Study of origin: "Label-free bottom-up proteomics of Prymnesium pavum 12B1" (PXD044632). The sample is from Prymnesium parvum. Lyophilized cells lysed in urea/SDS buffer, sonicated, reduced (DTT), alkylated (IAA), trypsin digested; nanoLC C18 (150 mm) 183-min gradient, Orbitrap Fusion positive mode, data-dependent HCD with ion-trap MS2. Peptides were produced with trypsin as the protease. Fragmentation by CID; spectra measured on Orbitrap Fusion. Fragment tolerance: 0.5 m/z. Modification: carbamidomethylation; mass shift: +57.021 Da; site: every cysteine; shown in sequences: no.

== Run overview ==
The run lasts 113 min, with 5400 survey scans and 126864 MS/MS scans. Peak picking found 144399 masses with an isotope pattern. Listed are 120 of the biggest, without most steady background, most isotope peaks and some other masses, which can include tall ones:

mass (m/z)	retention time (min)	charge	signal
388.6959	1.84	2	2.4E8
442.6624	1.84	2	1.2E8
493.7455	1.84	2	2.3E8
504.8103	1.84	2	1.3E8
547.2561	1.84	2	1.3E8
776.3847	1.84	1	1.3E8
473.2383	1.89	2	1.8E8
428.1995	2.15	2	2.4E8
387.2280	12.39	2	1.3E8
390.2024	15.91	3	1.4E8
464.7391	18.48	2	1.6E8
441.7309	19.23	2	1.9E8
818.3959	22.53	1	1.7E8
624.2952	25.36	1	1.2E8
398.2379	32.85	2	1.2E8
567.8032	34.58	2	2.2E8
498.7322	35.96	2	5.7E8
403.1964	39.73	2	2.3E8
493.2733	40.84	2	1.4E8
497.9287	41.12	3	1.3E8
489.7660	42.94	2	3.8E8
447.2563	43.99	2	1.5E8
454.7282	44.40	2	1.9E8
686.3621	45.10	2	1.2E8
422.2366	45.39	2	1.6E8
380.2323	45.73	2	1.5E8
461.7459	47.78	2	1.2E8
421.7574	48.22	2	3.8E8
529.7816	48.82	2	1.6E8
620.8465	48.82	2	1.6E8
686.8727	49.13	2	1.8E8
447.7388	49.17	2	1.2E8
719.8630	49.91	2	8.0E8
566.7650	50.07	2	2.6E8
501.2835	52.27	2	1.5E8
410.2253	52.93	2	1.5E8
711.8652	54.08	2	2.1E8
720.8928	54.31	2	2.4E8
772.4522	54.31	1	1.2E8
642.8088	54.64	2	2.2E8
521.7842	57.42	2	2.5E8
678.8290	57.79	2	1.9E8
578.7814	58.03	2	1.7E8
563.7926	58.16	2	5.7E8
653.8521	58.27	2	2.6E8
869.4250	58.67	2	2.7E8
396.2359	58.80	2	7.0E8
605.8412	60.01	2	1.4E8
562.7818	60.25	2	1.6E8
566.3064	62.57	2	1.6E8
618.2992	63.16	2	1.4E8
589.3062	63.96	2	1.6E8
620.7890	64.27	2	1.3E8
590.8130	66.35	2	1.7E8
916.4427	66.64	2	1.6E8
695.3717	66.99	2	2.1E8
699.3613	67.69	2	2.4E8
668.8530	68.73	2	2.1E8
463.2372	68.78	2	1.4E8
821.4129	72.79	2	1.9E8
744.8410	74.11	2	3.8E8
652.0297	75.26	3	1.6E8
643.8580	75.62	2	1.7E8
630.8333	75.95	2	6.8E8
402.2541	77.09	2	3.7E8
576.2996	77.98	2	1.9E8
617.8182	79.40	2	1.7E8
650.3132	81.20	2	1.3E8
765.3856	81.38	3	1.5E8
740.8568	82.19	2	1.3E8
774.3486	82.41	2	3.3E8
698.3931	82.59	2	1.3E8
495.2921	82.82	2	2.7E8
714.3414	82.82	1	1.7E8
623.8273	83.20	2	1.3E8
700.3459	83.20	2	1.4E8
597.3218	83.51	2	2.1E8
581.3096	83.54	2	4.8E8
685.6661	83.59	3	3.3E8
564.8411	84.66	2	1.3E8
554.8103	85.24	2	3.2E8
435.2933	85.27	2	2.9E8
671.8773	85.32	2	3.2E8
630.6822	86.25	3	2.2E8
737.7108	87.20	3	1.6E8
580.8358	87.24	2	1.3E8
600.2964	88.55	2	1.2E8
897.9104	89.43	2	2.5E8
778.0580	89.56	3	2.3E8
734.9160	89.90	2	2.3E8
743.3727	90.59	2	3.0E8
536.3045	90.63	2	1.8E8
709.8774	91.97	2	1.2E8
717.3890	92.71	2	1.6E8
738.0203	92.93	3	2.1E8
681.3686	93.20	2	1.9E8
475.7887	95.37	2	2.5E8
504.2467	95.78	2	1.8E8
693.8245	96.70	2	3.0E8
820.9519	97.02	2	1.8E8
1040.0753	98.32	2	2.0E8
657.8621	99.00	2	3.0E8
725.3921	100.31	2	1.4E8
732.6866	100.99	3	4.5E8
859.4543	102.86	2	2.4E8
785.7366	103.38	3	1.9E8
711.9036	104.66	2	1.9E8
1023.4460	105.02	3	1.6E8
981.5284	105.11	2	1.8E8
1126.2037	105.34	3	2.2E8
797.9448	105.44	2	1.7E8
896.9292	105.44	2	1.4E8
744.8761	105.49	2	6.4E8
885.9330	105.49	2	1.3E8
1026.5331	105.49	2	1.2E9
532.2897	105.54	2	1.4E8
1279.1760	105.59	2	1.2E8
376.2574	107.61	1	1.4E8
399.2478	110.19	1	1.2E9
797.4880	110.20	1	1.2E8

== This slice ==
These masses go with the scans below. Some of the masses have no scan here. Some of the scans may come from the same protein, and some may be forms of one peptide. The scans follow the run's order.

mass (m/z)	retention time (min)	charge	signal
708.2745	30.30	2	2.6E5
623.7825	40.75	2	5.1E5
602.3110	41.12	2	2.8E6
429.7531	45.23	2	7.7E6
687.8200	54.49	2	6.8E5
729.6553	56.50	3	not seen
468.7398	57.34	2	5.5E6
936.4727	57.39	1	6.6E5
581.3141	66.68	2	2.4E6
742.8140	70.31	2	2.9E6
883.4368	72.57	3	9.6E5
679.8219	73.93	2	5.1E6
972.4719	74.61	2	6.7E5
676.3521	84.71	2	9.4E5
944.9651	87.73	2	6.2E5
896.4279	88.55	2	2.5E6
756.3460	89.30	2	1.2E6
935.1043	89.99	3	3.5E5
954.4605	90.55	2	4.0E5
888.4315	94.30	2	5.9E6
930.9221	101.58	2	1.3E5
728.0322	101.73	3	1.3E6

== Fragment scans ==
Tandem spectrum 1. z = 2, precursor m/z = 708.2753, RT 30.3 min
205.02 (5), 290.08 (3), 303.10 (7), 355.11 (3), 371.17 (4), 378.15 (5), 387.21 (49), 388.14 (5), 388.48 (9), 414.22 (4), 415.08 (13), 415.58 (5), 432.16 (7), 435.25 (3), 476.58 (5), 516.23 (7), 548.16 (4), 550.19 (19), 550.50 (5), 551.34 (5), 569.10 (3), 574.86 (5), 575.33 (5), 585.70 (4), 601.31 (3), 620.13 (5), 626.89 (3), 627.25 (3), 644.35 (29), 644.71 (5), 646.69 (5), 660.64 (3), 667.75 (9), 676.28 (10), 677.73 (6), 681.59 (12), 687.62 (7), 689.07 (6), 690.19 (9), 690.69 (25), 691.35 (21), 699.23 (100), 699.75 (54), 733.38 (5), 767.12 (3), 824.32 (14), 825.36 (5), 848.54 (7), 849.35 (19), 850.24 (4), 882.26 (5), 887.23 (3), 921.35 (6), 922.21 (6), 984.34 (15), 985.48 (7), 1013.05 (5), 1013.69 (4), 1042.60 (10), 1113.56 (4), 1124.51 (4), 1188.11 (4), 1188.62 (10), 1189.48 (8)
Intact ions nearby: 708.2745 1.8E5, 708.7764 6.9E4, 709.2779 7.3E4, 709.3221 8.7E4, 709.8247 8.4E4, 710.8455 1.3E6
Peak identities: 290.08 y2, 387.21 y3, 550.19 y4, 824.32 y7, 984.34 y8, 644.35 y11(2+), 432.16 b4, 414.22 b4-H2O, 415.08 b4-NH3, 575.33 b5-NH3, 849.35 b8-NH3, 699.23 parent-H2O(2+), 388.14 y3 iso1, 825.36 y7 iso1, 850.24 b8-NH3 iso1, 985.48 y8 iso1
Proposed peptides:
1. QVGM(+15.99)CGGCYPDR - 99%
Source protein: magnesium chelatase (AB1Y20_016567, A0AB34ICV3)

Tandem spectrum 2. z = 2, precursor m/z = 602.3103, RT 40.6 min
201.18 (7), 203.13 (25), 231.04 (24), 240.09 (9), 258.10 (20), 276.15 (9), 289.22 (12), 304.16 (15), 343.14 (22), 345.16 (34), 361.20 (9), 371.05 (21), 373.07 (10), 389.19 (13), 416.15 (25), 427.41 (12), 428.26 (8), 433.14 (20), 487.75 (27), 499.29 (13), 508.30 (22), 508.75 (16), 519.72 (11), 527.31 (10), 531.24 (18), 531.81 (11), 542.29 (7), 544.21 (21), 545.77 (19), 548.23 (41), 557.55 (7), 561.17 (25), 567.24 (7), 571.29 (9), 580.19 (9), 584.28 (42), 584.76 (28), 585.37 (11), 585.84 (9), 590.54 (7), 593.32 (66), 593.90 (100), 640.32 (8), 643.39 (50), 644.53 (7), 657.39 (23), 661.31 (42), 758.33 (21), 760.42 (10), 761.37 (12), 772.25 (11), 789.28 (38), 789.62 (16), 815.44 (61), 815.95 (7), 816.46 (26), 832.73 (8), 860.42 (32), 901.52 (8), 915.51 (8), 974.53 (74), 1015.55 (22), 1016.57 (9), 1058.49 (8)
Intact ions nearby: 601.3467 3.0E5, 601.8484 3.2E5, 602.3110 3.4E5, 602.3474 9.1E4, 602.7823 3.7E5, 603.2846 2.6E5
Peak identities: 289.22 y3, 643.39 y7, 758.33 y8, 815.44 y9, 1015.55 y11, 508.30 y11(2+), 276.15 b3, 389.19 b4, 561.17 b6, 915.51 b10, 201.18 y2-NH3, 258.10 b3-H2O, 640.32 b7-H2O, 361.20 a4, 593.32 parent-H2O(2+), 644.53 y7 iso1, 1016.57 y11 iso1
Proposed peptides:
1. STSLGDPSAVAAK - 99%
Source protein: 6-phosphofructo-2-kinase domain-containing protein (AB1Y20_014150, A0AB34IFD4)

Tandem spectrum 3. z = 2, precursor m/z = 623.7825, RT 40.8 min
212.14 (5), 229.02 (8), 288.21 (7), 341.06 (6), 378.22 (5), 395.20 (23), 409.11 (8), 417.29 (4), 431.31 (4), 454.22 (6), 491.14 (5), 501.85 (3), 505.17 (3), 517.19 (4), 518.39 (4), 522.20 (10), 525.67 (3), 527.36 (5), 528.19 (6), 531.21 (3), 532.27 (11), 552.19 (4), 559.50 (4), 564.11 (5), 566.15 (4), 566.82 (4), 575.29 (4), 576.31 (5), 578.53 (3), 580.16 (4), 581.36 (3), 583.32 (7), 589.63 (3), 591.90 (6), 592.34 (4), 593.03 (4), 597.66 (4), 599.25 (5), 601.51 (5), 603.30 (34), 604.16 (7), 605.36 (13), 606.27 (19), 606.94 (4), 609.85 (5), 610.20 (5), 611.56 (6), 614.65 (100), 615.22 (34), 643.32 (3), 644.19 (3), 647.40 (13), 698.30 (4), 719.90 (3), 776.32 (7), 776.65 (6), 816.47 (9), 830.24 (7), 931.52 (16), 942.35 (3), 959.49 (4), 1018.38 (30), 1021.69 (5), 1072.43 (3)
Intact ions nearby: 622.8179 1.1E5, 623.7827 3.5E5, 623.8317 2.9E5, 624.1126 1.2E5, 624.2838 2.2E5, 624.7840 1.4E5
Peak identities: 417.29 y3, 532.27 y4, 603.30 y5, 816.47 y7, 409.11 y7(2+), 931.52 y8, 1018.38 y9, 229.02 b2, 431.31 b4, 644.19 b6, 830.24 b8, 959.49 b9, 1072.43 b10, 212.14 b2-NH3, 528.19 b5-NH3, 698.30 b7-NH3, 942.35 b9-NH3, 614.65 parent-H2O(2+), 604.16 y5 iso1
Proposed peptides:
1. NNSDNVADEIR - 99%
Source protein: 6-phosphofructo-2-kinase domain-containing protein (AB1Y20_014150, A0AB34IFD4)

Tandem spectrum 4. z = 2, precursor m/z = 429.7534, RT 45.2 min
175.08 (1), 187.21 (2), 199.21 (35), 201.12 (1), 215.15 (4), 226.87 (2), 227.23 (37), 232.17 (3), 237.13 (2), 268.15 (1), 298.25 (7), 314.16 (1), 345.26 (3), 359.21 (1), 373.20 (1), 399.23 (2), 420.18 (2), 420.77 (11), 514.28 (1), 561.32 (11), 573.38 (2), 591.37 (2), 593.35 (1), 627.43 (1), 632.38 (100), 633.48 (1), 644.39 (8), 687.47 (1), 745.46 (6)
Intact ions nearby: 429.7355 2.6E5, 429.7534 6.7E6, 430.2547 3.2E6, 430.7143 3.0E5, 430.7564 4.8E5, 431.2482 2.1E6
Peak identities: 232.17 y2, 345.26 y3, 561.32 y5, 632.38 y6, 745.46 y7, 227.23 b2, 298.25 b3, 514.28 b5, 627.43 b6, 215.15 y2-NH3, 199.21 a2, 399.23 a4, 420.77 parent-H2O(2+), 633.48 y6 iso1
Proposed peptides:
1. ILAESIGR - 90%
Source protein: magnesium chelatase (AB1Y20_016567, A0AB34ICV3)

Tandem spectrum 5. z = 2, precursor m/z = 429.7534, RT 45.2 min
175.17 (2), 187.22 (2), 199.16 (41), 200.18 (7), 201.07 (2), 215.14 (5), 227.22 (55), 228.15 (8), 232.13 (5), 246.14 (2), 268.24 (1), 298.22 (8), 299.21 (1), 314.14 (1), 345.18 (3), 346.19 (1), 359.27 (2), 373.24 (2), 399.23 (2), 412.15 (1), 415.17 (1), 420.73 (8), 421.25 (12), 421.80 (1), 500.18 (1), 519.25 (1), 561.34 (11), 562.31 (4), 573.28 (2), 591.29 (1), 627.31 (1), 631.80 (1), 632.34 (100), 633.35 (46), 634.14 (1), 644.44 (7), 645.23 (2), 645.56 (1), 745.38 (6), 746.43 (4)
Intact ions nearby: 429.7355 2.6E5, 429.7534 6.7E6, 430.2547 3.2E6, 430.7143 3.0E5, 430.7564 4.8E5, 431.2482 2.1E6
Same precursor as scan 4 and at about the same time. The peaks in common include scan 4's b2, b3, y2, y3, y5, y6 and y7.
Peak identities: 175.17 y1, 232.13 y2, 345.18 y3, 561.34 y5, 632.34 y6, 745.38 y7, 227.22 b2, 298.22 b3, 215.14 y2-NH3, 199.16 a2, 420.73 parent-H2O(2+), 562.31 y5 iso1, 633.35 y6 iso1, 746.43 y7 iso1
Proposed peptides:
1. ILAESIGR - 85%
Source protein: magnesium chelatase (AB1Y20_016567, A0AB34ICV3)

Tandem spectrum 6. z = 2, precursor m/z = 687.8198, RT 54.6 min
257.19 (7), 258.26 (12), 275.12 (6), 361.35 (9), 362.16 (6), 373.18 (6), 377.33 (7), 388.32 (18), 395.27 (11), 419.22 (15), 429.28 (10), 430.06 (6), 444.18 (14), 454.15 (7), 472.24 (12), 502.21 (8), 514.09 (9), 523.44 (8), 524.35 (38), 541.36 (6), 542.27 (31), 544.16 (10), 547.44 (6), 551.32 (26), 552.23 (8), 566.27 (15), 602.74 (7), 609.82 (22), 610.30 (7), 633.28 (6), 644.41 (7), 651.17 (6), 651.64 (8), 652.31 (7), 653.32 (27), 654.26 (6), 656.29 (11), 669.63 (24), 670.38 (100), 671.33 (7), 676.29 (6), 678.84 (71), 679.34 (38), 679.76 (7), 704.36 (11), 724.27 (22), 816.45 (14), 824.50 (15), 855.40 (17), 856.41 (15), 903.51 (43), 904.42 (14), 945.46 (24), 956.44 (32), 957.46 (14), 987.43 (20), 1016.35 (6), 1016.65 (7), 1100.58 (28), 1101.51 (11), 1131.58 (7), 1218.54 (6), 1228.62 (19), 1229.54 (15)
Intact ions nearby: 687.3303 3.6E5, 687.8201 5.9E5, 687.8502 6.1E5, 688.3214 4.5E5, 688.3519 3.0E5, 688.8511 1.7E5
Peak identities: 566.27 y5, 653.32 y6, 724.27 y7, 855.40 y8, 956.44 y9, 602.74 y11(2+), 1228.62 b12, 502.21 b5-H2O, 633.28 b6-H2O, 704.36 b7-H2O, 419.22 y4 or b4, 678.84 parent-H2O(2+), 654.26 y6 iso1, 957.46 y9 iso1, 1229.54 b12 iso1
Proposed peptides:
1. IGTFTMASM(+15.99)GQSK - 98%
Source protein: magnesium chelatase (AB1Y20_016567, A0AB34ICV3)

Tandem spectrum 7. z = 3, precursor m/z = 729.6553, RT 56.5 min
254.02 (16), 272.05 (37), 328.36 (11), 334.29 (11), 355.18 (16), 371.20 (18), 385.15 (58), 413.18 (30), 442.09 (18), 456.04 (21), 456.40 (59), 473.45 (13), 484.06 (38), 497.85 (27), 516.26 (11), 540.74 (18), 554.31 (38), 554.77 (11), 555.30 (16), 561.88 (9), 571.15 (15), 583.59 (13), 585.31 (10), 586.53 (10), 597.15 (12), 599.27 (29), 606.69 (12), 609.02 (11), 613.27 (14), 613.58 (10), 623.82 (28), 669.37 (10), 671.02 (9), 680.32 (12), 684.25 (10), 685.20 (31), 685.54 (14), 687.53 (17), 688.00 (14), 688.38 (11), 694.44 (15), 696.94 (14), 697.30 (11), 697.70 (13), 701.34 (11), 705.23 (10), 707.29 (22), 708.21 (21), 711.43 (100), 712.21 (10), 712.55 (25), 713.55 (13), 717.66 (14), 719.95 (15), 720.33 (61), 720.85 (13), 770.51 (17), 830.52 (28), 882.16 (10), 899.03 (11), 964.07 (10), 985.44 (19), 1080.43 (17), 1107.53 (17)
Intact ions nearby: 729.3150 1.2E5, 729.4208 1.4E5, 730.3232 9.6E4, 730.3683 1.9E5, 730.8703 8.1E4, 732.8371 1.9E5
Peak identities: 882.16 y8, 1080.43 y10, 540.74 y10(2+), 497.85 b9(2+), 1107.53 b10, 554.31 b10(2+), 985.44 b18(2+), 707.29 y6-NH3, 680.32 b6-H2O, 371.20 a3, 688.00 b13-H2O(2+) or y13-H2O(2+), 696.94 y13(2+) or b13(2+)
Proposed peptides:
1. NM(+15.99)HALDPQAIPTSAACDCAK - 90%
Source protein: magnesium chelatase (AB1Y20_016567, A0AB34ICV3)

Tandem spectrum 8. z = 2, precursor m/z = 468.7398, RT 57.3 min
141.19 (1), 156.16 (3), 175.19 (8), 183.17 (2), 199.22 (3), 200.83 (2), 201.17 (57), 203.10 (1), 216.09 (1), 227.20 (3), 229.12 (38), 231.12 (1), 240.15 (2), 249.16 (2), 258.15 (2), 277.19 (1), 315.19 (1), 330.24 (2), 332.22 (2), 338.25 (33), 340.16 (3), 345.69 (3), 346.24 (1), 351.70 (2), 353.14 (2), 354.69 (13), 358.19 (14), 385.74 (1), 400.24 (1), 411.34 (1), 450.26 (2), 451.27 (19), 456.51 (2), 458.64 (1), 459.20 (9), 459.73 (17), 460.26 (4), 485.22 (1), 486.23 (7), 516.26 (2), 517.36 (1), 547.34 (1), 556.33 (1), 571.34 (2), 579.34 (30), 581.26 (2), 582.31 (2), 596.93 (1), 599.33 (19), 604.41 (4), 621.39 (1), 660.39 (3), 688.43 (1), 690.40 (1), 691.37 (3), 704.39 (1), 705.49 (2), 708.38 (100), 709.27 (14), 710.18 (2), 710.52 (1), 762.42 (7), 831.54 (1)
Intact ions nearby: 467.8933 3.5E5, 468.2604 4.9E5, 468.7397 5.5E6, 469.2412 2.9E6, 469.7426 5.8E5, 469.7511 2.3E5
Peak identities: 175.19 y1, 338.25 y2, 451.27 y3, 579.34 y4, 708.38 y5, 354.69 y5(2+), 229.12 b2, 358.19 b3, 486.23 b4, 599.33 b5, 762.42 b6, 691.37 y5-NH3, 345.69 y5-H2O(2+), 340.16 b3-H2O, 201.17 a2, 459.73 parent-H2O(2+), 709.27 y5 iso1
Proposed peptides:
1. DIEQIYR - 99%
Source protein: magnesium chelatase (AB1Y20_016567, A0AB34ICV3)

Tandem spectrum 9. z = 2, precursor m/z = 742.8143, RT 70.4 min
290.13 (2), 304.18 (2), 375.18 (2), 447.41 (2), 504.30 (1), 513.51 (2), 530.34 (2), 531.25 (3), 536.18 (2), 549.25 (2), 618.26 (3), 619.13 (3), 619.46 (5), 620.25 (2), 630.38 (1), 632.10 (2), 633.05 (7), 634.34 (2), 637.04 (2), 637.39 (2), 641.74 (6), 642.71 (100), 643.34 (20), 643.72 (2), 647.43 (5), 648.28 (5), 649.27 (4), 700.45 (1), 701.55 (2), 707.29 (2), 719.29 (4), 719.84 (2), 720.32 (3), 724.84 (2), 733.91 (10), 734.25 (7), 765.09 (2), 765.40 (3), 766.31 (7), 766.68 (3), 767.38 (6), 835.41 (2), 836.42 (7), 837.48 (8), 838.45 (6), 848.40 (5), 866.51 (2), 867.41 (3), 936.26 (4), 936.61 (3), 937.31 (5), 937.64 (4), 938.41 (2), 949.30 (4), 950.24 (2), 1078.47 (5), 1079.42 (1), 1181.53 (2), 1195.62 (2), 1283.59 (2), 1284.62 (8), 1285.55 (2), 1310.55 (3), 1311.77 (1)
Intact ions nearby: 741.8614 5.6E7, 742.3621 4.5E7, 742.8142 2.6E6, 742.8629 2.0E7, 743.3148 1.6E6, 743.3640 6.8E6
Peak identities: 848.40 y7, 949.30 y8, 1078.47 y9, 1310.55 b11, 619.13 b5-H2O, 733.91 parent-H2O(2+), 1079.42 y9 iso1
Proposed peptides:
1. GYWETSEDNLDR - 90%
Source protein: magnesium chelatase (AB1Y20_016567, A0AB34ICV3)

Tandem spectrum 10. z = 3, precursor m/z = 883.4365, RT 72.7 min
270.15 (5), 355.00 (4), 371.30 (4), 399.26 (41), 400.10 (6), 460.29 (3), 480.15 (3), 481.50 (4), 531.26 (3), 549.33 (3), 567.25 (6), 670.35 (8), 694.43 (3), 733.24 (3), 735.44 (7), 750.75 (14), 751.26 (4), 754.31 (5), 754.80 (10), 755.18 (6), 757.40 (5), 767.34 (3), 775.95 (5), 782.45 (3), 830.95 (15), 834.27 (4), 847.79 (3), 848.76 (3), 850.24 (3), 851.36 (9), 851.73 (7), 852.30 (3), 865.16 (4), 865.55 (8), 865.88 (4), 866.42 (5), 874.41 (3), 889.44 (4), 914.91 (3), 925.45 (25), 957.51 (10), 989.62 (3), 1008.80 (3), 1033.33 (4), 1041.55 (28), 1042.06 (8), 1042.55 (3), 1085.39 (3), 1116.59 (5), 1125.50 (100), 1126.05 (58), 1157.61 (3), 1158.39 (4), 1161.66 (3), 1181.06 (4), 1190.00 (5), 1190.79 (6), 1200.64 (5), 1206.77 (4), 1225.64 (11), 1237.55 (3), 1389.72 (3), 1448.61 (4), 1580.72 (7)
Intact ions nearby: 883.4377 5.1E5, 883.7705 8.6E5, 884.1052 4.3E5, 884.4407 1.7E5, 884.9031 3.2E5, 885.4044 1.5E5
Peak identities: 670.35 y6, 925.45 y9, 1200.64 y11, 957.51 y18(2+), 1041.55 y20(2+), 1125.50 y22(2+), 750.75 y22(3+), 1190.00 y23(2+), 1225.64 y24(2+), 270.15 b3, 399.26 b4, 567.25 b6, 735.44 b8, 1448.61 b15, 1116.59 y22-H2O(2+), 549.33 b6-H2O, 400.10 b4 iso1
Proposed peptides:
1. TPAEPAPAPESSALEFKPASPPAEEK - 90%
Source protein: Uncharacterized protein (AB1Y20_019917, A0AB34JS72)

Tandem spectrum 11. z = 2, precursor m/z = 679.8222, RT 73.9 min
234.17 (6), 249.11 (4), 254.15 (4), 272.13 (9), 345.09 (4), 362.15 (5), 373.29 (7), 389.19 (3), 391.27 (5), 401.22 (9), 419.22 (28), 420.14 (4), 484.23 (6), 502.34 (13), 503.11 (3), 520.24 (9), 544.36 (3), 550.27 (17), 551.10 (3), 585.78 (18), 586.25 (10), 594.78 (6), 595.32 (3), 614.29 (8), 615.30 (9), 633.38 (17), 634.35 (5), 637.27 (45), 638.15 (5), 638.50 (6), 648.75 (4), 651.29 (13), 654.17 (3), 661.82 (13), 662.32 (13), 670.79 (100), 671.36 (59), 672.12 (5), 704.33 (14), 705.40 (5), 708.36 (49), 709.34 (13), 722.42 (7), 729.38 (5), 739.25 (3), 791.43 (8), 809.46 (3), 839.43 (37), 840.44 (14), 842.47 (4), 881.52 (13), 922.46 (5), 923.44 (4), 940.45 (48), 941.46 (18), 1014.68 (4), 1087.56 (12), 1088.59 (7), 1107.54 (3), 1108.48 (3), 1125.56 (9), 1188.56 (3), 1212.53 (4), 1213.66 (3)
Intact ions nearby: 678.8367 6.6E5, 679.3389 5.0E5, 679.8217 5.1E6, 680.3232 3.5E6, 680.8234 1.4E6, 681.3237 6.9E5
Relative to scan 6, the neutral mass is about 16.00 Da lighter. Shifted by that mass: scan 6's b12 to 1212.53, y5 to 550.27, y6 to 637.27, y7 to 708.36, y8 to 839.43.
Peak identities: 234.17 y2, 362.15 y3, 550.27 y5, 637.27 y6, 708.36 y7, 839.43 y8, 940.45 y9, 1087.56 y10, 544.36 y10(2+), 1188.56 y11, 594.78 y11(2+), 272.13 b3, 520.24 b5, 651.29 b6, 722.42 b7, 809.46 b8, 1125.56 b11, 1212.53 b12, 585.78 y11-H2O(2+), 614.29 y12-H2O(2+), 254.15 b3-H2O, 502.34 b5-H2O, 633.38 b6-H2O, 704.33 b7-H2O, 791.43 b8-H2O, 1107.54 b11-H2O, 391.27 a4, 401.22 b4-H2O or y4-H2O, 419.22 y4 or b4, 670.79 parent-H2O(2+), 551.10 y5 iso1, 634.35 b6-H2O iso1, 638.15 y6 iso1, 705.40 b7-H2O iso1, 709.34 y7 iso1, 840.44 y8 iso1, 941.46 y9 iso1, 1088.59 y10 iso1, 1213.66 b12 iso1
Proposed peptides:
1. IGTFTMASMGQSK - 99%
Source protein: magnesium chelatase (AB1Y20_016567, A0AB34ICV3)

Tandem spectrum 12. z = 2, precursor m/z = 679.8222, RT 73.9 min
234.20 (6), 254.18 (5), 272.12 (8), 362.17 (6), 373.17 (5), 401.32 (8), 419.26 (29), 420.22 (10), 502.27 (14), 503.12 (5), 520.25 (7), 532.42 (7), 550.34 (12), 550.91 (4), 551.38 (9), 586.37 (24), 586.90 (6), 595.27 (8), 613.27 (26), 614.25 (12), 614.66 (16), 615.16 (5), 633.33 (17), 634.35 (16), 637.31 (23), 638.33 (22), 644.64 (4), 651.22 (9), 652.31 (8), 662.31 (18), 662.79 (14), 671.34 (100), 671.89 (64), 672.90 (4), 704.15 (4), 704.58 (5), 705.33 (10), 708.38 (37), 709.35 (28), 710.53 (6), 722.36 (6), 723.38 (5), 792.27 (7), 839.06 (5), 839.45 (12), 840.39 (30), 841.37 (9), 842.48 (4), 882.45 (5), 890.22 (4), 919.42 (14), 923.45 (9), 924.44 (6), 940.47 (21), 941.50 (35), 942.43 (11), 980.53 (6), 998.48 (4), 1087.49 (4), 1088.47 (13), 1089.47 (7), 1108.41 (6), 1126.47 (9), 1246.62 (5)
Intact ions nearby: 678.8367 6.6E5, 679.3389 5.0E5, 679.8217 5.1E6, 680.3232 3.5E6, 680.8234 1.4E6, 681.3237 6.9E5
Same precursor as scan 11 and at about the same time. Recurring here: scan 11's y2, y3, y5, y6, y7, y8, y10 and y11(2+).
Peak identities: 234.20 y2, 362.17 y3, 550.34 y5, 637.31 y6, 708.38 y7, 839.45 y8, 1087.49 y10, 595.27 y11(2+), 272.12 b3, 520.25 b5, 651.22 b6, 722.36 b7, 532.42 y5-H2O, 923.45 y9-NH3, 254.18 b3-H2O, 502.27 b5-H2O, 633.33 b6-H2O, 401.32 b4-H2O or y4-H2O, 419.26 y4 or b4, 940.47 y9 or b9, 503.12 b5-H2O iso1, 924.44 y9-NH3 iso1
Proposed peptides:
1. IGTFTMASMGQSK - 99%
Source protein: magnesium chelatase (AB1Y20_016567, A0AB34ICV3)

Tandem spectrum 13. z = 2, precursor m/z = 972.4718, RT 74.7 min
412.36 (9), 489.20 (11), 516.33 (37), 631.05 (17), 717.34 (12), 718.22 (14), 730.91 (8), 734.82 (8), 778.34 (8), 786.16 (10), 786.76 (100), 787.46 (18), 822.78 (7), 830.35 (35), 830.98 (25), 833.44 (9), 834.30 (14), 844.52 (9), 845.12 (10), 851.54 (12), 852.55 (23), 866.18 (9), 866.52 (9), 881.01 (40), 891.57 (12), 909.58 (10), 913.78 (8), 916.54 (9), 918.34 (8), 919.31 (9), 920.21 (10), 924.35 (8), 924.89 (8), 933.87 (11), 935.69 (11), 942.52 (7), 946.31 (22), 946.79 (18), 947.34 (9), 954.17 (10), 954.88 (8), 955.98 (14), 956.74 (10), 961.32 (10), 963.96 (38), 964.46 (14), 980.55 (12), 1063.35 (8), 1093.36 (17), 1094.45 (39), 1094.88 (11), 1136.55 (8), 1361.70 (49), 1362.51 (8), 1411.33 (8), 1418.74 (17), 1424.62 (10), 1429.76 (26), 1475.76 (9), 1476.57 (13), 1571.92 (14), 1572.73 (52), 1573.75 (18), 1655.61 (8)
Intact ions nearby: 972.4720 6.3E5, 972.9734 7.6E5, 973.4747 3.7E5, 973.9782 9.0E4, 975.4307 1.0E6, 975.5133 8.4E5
Peak identities: 516.33 y4, 717.34 y6, 946.31 y8, 1093.36 y9, 1571.92 y15, 786.76 y15(2+), 830.35 y16(2+), 851.54 b10, 833.44 b10-H2O, 980.55 b11-H2O, 963.96 parent-H2O(2+)
Proposed peptides:
1. IATSPGGPGLFTQSNPEDR - 90%
Source protein: magnesium chelatase (AB1Y20_016567, A0AB34ICV3)

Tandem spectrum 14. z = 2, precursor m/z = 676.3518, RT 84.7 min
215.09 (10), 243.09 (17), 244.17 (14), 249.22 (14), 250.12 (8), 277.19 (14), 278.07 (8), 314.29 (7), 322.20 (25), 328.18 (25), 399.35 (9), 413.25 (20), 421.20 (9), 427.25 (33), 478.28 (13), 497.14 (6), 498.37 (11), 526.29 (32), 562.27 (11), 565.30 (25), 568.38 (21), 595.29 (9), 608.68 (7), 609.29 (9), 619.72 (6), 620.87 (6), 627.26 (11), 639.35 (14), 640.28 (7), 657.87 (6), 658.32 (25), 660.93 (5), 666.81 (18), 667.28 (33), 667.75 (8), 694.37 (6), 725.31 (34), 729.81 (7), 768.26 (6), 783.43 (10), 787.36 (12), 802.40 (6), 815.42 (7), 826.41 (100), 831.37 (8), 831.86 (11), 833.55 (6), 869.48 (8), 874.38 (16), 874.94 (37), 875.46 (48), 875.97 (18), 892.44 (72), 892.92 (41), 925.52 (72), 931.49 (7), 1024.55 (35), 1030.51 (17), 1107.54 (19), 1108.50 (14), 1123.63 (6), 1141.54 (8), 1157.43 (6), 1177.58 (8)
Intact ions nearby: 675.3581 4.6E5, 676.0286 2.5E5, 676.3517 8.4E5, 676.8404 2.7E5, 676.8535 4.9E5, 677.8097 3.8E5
Peak identities: 322.20 y2, 421.20 y3, 478.28 y4, 565.30 y5, 725.31 y6, 826.41 y7, 925.52 y8, 1024.55 y9, 1123.63 y10, 562.27 y10(2+), 619.72 y11(2+), 328.18 b3, 427.25 b4, 526.29 b5, 627.26 b6, 787.36 b7, 874.38 b8, 931.49 b9, 1030.51 b10, 1177.58 b11, 609.29 b6-H2O, 399.35 a4, 498.37 a5, 667.28 parent-H2O(2+)
Proposed peptides:
1. IDVVVTCSGVFR - 99%
Source protein: magnesium chelatase (AB1Y20_016567, A0AB34ICV3)

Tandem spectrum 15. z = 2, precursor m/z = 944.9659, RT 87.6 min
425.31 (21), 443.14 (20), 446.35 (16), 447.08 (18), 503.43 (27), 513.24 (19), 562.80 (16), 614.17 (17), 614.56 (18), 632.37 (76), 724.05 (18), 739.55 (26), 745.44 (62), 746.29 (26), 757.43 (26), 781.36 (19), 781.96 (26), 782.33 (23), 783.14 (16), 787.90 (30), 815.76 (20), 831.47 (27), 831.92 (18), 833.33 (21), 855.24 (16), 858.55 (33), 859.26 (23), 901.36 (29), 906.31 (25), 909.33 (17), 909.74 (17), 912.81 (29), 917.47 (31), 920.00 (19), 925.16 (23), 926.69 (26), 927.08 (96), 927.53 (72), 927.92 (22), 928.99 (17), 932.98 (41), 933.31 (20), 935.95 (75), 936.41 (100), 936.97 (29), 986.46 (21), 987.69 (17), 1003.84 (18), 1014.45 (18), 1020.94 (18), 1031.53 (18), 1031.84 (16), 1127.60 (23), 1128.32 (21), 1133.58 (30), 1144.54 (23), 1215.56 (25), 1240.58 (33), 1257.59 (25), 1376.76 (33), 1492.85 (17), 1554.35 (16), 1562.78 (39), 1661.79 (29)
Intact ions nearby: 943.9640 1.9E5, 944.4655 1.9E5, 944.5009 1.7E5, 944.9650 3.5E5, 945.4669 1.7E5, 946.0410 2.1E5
Peak identities: 446.35 y4, 503.43 y5, 632.37 y6, 745.44 y7, 858.55 y8, 986.46 y10, 1133.58 y11, 1376.76 y13, 1562.78 y15, 781.96 y15(2+), 1661.79 y16, 831.47 y16(2+), 513.24 b5, 1031.53 b10, 1144.54 b11, 1257.59 b12, 1014.45 b10-NH3, 1127.60 b11-NH3, 1240.58 b12-NH3, 936.41 parent-H2O(2+), 746.29 y7 iso1
Proposed peptides:
1. QVVADNEM(+15.99)GALLEGLDAK - 99%
Source protein: magnesium chelatase (AB1Y20_016567, A0AB34ICV3)

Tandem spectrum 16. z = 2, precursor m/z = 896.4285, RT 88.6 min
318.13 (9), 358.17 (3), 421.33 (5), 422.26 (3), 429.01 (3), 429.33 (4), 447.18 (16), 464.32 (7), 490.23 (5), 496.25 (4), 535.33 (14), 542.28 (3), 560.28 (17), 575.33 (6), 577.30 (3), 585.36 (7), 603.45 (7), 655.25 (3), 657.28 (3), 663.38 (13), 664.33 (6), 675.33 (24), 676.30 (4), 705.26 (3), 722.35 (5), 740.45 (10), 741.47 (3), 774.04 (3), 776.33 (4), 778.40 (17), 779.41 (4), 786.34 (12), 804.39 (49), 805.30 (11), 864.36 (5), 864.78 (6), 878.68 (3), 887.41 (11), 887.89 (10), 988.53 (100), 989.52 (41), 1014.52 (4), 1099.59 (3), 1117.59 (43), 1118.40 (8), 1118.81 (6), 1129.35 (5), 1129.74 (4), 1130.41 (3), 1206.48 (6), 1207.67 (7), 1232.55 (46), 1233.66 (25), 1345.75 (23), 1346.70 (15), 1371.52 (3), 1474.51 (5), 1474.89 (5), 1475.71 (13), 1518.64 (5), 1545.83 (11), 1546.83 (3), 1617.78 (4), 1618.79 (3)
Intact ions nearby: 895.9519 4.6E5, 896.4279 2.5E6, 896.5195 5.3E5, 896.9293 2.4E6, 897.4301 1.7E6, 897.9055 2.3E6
Peak identities: 421.33 y3, 535.33 y4, 663.38 y5, 778.40 y6, 988.53 y8, 1117.59 y9, 1232.55 y10, 1345.75 y11, 1545.83 y13, 318.13 b3, 447.18 b4, 560.28 b5, 675.33 b6, 804.39 b7, 1014.52 b9, 1371.52 b12, 1518.64 b13, 1617.78 b14, 1099.59 y9-H2O, 429.33 b4-H2O, 542.28 b5-H2O, 657.28 b6-H2O, 786.34 b7-H2O, 776.33 a7, 887.41 parent-H2O(2+), 664.33 y5 iso1, 676.30 b6 iso1, 779.41 y6 iso1, 805.30 b7 iso1, 989.52 y8 iso1, 1118.40 y9 iso1, 1233.66 y10 iso1, 1346.70 y11 iso1, 1546.83 y13 iso1, 1618.79 b14 iso1
Proposed peptides:
1. M(+15.99)VAELDEPLDQNFVR - 99%
Source protein: magnesium chelatase (AB1Y20_016567, A0AB34ICV3)

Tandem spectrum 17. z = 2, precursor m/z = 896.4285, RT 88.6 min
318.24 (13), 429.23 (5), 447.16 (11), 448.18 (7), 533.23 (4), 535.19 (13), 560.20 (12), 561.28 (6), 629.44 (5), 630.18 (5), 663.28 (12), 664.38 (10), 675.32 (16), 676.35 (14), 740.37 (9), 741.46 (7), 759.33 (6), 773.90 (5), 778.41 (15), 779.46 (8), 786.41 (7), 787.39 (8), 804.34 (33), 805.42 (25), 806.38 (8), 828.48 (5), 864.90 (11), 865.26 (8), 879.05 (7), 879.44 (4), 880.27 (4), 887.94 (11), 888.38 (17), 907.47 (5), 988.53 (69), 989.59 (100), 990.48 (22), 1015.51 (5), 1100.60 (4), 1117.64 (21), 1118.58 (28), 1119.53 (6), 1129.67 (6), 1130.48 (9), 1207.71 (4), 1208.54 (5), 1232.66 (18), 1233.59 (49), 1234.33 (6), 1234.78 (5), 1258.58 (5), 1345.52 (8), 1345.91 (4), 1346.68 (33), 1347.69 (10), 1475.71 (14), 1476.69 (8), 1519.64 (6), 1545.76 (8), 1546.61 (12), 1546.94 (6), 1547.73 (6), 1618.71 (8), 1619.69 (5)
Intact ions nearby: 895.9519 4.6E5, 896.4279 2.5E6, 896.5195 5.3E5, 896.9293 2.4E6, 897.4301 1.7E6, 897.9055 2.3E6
Same precursor as scan 16 and at about the same time. Shared peaks include that scan's y4, y5, y6, y8, y9, y10, y11 and y13.
Peak identities: 535.19 y4, 663.28 y5, 778.41 y6, 988.53 y8, 1117.64 y9, 1232.66 y10, 1345.52 y11, 1545.76 y13, 318.24 b3, 447.16 b4, 560.20 b5, 675.32 b6, 804.34 b7, 1129.67 b10, 1100.60 y9-NH3, 429.23 b4-H2O, 786.41 b7-H2O, 888.38 parent-NH3(2+), 779.46 y6 iso1
Proposed peptides:
1. M(+15.99)VAELDEPLDQNFVR - 99%
Source protein: magnesium chelatase (AB1Y20_016567, A0AB34ICV3)

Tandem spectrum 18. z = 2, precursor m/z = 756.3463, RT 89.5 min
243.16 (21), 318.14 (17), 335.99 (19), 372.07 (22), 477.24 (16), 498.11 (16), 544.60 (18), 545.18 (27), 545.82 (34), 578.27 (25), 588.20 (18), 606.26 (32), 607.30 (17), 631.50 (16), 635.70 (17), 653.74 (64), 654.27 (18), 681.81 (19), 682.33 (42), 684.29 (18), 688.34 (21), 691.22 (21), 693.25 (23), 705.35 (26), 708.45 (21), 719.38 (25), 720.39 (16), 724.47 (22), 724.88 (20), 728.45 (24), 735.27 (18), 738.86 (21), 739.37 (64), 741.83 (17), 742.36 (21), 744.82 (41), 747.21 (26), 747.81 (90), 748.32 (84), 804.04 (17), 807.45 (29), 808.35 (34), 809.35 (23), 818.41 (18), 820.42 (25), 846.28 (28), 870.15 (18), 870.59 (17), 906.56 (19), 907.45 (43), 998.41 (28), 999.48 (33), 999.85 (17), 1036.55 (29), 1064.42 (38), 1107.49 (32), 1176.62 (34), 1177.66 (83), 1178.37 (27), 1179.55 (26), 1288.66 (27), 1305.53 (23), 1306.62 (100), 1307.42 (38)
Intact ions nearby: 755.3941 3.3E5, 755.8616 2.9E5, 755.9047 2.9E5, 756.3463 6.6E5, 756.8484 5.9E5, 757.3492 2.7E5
Peak identities: 335.99 y3, 807.45 y7, 906.56 y8, 243.16 b2, 477.24 b4, 606.26 b5, 705.35 b6, 820.42 b7, 1176.62 b10, 1305.53 b11, 318.14 y3-H2O, 588.20 b5-H2O, 1288.66 b11-NH3, 578.27 a5, 747.81 parent-H2O(2+), 748.32 parent-NH3(2+), 607.30 b5 iso1
Proposed peptides:
1. ELYAEVDDKIEGM - 99%
Source protein: magnesium chelatase (AB1Y20_016567, A0AB34ICV3)

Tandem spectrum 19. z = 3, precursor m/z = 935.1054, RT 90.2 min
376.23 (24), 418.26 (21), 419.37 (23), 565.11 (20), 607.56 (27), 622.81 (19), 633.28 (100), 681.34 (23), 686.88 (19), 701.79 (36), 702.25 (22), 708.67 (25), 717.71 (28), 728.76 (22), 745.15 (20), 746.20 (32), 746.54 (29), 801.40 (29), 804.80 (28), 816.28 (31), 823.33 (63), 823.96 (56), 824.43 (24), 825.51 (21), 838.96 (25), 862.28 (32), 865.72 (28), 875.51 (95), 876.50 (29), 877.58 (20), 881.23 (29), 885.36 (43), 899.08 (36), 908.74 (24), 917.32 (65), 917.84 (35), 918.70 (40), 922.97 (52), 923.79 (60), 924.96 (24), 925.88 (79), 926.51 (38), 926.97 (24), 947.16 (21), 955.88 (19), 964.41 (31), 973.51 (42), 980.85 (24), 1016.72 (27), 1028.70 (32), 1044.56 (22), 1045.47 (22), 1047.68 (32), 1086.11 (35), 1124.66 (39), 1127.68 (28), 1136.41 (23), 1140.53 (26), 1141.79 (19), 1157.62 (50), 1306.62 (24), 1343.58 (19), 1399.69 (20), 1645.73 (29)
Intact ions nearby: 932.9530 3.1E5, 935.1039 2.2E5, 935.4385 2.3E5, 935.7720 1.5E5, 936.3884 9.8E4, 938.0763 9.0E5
Peak identities: 419.37 y3, 633.28 y5, 746.20 y6, 875.51 y7, 1047.68 y9, 1645.73 y15, 823.33 y15(2+), 838.96 y23(3+), 973.51 b8, 1044.56 b9, 1157.62 b10, 964.41 b18(2+), 1136.41 b21(2+), 1140.53 b10-NH3, 876.50 y7 iso1
Proposed peptides:
1. QCNLDKDVALPAEDADTAELTLDER with an M+1 precursor - 90%
Source protein: magnesium chelatase (AB1Y20_016567, A0AB34ICV3)

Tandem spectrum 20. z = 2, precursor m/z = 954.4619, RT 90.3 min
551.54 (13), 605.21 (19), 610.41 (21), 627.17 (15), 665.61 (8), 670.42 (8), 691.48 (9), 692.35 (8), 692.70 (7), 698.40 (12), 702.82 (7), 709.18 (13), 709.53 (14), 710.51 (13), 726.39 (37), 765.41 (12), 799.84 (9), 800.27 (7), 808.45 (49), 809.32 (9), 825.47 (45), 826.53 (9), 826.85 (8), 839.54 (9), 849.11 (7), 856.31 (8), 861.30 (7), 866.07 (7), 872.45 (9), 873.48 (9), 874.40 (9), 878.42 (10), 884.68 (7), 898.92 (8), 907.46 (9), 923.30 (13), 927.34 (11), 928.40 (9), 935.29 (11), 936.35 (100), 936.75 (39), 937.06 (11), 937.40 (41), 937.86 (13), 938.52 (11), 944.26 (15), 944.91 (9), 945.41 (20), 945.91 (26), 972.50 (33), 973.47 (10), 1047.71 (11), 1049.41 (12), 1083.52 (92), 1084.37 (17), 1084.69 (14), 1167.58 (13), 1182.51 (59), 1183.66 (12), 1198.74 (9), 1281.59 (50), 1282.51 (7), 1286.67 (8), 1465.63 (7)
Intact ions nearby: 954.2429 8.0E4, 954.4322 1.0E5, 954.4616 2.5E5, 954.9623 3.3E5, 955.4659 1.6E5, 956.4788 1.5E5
Peak identities: 605.21 y5, 936.35 y8, 1083.52 y9, 1182.51 y10, 1281.59 y11, 627.17 b6, 726.39 b7, 825.47 b8, 972.50 b9, 1286.67 b12-NH3, 698.40 a7, 945.41 parent-H2O(2+), 826.53 b8 iso1, 973.47 b9 iso1, 1084.37 y9 iso1, 1183.66 y10 iso1, 1282.51 y11 iso1
Proposed peptides:
1. DNLNAVVVFPSM(+15.99)PDVM(+15.99)K - 90%
Source protein: magnesium chelatase (AB1Y20_016567, A0AB34ICV3)

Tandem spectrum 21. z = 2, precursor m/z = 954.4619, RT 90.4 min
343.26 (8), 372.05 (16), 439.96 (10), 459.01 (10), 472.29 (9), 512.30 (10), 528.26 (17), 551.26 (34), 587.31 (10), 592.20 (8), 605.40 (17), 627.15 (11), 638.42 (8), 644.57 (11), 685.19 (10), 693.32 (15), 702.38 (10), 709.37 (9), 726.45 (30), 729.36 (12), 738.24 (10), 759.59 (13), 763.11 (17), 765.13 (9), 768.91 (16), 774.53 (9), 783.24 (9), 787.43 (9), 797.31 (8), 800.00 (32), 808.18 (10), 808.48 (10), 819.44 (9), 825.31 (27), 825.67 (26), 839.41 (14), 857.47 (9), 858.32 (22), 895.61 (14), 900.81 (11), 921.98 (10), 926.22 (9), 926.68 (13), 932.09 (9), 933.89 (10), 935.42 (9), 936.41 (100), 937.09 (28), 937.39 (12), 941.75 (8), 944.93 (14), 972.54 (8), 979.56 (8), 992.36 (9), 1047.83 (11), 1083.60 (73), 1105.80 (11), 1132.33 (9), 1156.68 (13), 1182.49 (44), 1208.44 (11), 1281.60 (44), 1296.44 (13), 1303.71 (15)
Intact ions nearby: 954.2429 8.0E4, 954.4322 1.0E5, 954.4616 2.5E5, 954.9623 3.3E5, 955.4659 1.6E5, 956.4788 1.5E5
Same precursor as scan 20 and at about the same time. The peaks in common include scan 20's b7, b9, y5, y8, y9, y10 and y11.
Peak identities: 605.40 y5, 839.41 y7, 936.41 y8, 1083.60 y9, 1182.49 y10, 592.20 y10(2+), 1281.60 y11, 343.26 b3, 528.26 b5, 726.45 b7, 972.54 b9, 1156.68 b11, 1303.71 b12, 587.31 y5-H2O, 709.37 b7-NH3, 808.48 b8-NH3
Proposed peptides:
1. DNLNAVVVFPSM(+15.99)PDVM(+15.99)K - 99%
Source protein: magnesium chelatase (AB1Y20_016567, A0AB34ICV3)

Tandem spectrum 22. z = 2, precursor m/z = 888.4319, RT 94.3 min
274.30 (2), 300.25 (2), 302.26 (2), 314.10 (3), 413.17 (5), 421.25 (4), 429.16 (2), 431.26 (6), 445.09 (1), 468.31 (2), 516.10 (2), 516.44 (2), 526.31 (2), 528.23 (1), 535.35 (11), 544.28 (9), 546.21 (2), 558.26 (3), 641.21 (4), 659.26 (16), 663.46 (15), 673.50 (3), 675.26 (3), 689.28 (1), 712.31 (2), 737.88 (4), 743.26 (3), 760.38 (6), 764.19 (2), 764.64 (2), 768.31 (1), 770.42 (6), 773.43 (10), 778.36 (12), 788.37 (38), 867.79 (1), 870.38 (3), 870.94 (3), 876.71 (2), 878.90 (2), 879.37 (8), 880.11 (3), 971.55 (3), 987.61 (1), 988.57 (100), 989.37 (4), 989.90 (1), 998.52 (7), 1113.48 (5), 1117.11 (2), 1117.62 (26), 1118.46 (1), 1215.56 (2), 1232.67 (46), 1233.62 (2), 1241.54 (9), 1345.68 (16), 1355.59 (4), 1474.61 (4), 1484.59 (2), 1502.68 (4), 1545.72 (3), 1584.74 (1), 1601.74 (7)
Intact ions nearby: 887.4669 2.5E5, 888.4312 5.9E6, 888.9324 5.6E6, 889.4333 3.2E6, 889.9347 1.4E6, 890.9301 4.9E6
Compared with scan 16, the neutral mass is about 15.99 Da lighter. The peaks in common include that scan's y4, y5, y6, y8, y9, y10, y11 and y13. Moved by the same mass: scan 16's b4 to 431.26, b5 to 544.28, b6 to 659.26, b7 to 788.37, b9 to 998.52.
Peak identities: 421.25 y3, 535.35 y4, 663.46 y5, 778.36 y6, 988.57 y8, 1117.62 y9, 1232.67 y10, 1345.68 y11, 673.50 y11(2+), 737.88 y12(2+), 1545.72 y13, 773.43 y13(2+), 431.26 b4, 544.28 b5, 659.26 b6, 788.37 b7, 998.52 b9, 1113.48 b10, 1241.54 b11, 1355.59 b12, 1502.68 b13, 1601.74 b14, 971.55 y8-NH3, 413.17 b4-H2O, 526.31 b5-H2O, 641.21 b6-H2O, 770.42 b7-H2O, 1584.74 b14-NH3, 879.37 parent-H2O(2+), 1118.46 y9 iso1, 1233.62 y10 iso1
Proposed peptides:
1. MVAELDEPLDQNFVR - 99%
Source protein: magnesium chelatase (AB1Y20_016567, A0AB34ICV3)

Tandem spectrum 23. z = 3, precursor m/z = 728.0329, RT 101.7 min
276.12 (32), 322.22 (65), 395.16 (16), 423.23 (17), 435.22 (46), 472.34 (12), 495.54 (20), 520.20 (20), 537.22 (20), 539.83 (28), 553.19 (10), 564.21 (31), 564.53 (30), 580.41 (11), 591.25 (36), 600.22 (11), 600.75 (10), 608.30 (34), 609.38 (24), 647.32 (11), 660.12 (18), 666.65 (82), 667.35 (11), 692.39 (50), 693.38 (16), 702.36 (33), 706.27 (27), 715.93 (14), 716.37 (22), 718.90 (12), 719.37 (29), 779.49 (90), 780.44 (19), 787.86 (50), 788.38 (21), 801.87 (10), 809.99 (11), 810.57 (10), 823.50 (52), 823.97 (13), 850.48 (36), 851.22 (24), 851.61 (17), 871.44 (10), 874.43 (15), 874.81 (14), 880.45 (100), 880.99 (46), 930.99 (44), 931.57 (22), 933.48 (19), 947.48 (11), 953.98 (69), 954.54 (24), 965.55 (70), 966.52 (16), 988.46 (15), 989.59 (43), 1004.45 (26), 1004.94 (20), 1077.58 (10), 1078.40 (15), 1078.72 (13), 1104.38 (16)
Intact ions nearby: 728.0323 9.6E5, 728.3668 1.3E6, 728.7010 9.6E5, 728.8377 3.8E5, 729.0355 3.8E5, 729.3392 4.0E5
Peak identities: 322.22 y2, 435.22 y3, 564.21 y4, 692.39 y5, 779.49 y6, 850.48 y7, 965.55 y8, 1078.72 y9, 539.83 y9(2+), 666.65 y12(2+), 787.86 y14(2+), 823.50 y15(2+), 880.45 y16(2+), 953.98 y17(2+), 989.59 y18(2+), 276.12 b3, 423.23 b4, 537.22 b5, 608.30 b6, 702.36 b14(2+), 809.99 b16(2+), 874.43 b17(2+), 930.99 b18(2+), 1004.45 b19(2+), 947.48 y8-H2O, 520.20 b5-NH3, 591.25 b6-NH3, 706.27 b7-NH3, 693.38 y5 iso1, 780.44 y6 iso1, 966.52 y8 iso1
Proposed peptides:
1. GFAFNADKPGVLDASQEIFR - 99%
Source protein: magnesium chelatase (AB1Y20_016567, A0AB34ICV3)

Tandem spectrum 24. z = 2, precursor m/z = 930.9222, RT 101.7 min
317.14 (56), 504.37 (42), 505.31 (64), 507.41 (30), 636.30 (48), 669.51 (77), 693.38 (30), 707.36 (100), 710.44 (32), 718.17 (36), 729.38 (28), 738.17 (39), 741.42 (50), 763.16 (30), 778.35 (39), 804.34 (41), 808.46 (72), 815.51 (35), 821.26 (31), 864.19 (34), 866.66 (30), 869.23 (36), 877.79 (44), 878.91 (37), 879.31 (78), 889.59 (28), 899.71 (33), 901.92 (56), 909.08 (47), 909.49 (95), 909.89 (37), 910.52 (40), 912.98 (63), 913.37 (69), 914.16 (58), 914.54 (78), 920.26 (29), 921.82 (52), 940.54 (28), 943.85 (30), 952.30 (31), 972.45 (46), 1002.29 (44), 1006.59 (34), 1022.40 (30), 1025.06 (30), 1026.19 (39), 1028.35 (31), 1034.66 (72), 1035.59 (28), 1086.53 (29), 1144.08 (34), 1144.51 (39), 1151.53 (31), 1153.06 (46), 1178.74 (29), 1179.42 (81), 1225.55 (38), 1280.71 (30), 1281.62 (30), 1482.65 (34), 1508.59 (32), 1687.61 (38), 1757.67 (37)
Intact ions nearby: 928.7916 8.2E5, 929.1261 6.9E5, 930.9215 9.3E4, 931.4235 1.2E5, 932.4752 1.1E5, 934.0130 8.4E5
Peak identities: 317.14 y3, 505.31 y5, 636.30 y6, 707.36 y7, 808.46 y8, 909.49 y9, 1022.40 y10, 1151.53 y11, 1280.71 y12, 1482.65 y14, 952.30 b8, 1225.55 b11, 921.82 parent-H2O(2+), 1281.62 y12 iso1
Proposed peptides:
1. YSQMAEEITTAMSTAAR - 99%
Source protein: 6-phosphofructo-2-kinase domain-containing protein (AB1Y20_014150, A0AB34IFD4)

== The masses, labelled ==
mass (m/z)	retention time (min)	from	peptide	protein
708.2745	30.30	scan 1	QVGM(+15.99)CGGCYPDR	magnesium chelatase (A0AB34ICV3)
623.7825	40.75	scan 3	NNSDNVADEIR	6-phosphofructo-2-kinase domain-containing protein (A0AB34IFD4)
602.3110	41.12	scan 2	STSLGDPSAVAAK	6-phosphofructo-2-kinase domain-containing protein (A0AB34IFD4)
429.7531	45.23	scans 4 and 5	ILAESIGR	magnesium chelatase (A0AB34ICV3)
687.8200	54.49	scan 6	IGTFTMASM(+15.99)GQSK	magnesium chelatase (A0AB34ICV3)
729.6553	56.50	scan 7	NM(+15.99)HALDPQAIPTSAACDCAK	magnesium chelatase (A0AB34ICV3)
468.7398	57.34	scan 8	DIEQIYR	magnesium chelatase (A0AB34ICV3)
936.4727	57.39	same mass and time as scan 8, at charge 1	DIEQIYR	magnesium chelatase (A0AB34ICV3)
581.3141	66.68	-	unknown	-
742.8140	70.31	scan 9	GYWETSEDNLDR	magnesium chelatase (A0AB34ICV3)
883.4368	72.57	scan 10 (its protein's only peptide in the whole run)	TPAEPAPAPESSALEFKPASPPAEEK	Uncharacterized protein (A0AB34JS72) (rests on one peptide)
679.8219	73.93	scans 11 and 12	IGTFTMASMGQSK	magnesium chelatase (A0AB34ICV3)
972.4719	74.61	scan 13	IATSPGGPGLFTQSNPEDR	magnesium chelatase (A0AB34ICV3)
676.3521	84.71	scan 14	IDVVVTCSGVFR	magnesium chelatase (A0AB34ICV3)
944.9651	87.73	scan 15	QVVADNEM(+15.99)GALLEGLDAK	magnesium chelatase (A0AB34ICV3)
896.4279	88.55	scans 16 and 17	M(+15.99)VAELDEPLDQNFVR	magnesium chelatase (A0AB34ICV3)
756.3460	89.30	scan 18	ELYAEVDDKIEGM	magnesium chelatase (A0AB34ICV3)
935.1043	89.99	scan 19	QCNLDKDVALPAEDADTAELTLDER with an M+1 precursor	magnesium chelatase (A0AB34ICV3)
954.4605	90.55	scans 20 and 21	DNLNAVVVFPSM(+15.99)PDVM(+15.99)K	magnesium chelatase (A0AB34ICV3)
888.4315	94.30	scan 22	MVAELDEPLDQNFVR	magnesium chelatase (A0AB34ICV3)
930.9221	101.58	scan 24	YSQMAEEITTAMSTAAR	6-phosphofructo-2-kinase domain-containing protein (A0AB34IFD4)
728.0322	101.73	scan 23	GFAFNADKPGVLDASQEIFR	magnesium chelatase (A0AB34ICV3)

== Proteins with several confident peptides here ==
- Scans 1, 4, 5, 6, 7, 8, 9, 11, 12, 13, 14, 15, 16, 17, 18, 19, 20, 21, 22 and 23: 14 peptides of magnesium chelatase (AB1Y20_016567, A0AB34ICV3). These scans cover residues 60-78, 174-190, 194-206, 696-707, 786-810, 868-882, 971-988, 1010-1029, 1103-1114, 1130-1144, 1201-1220, 1375-1386 and 1389-1401 of its 1401 residues.
- Scans 2, 3 and 24: 3 peptides of 6-phosphofructo-2-kinase domain-containing protein (AB1Y20_014150, A0AB34IFD4). These scans cover residues 5-17, 338-354 and 404-414 of its 625 residues.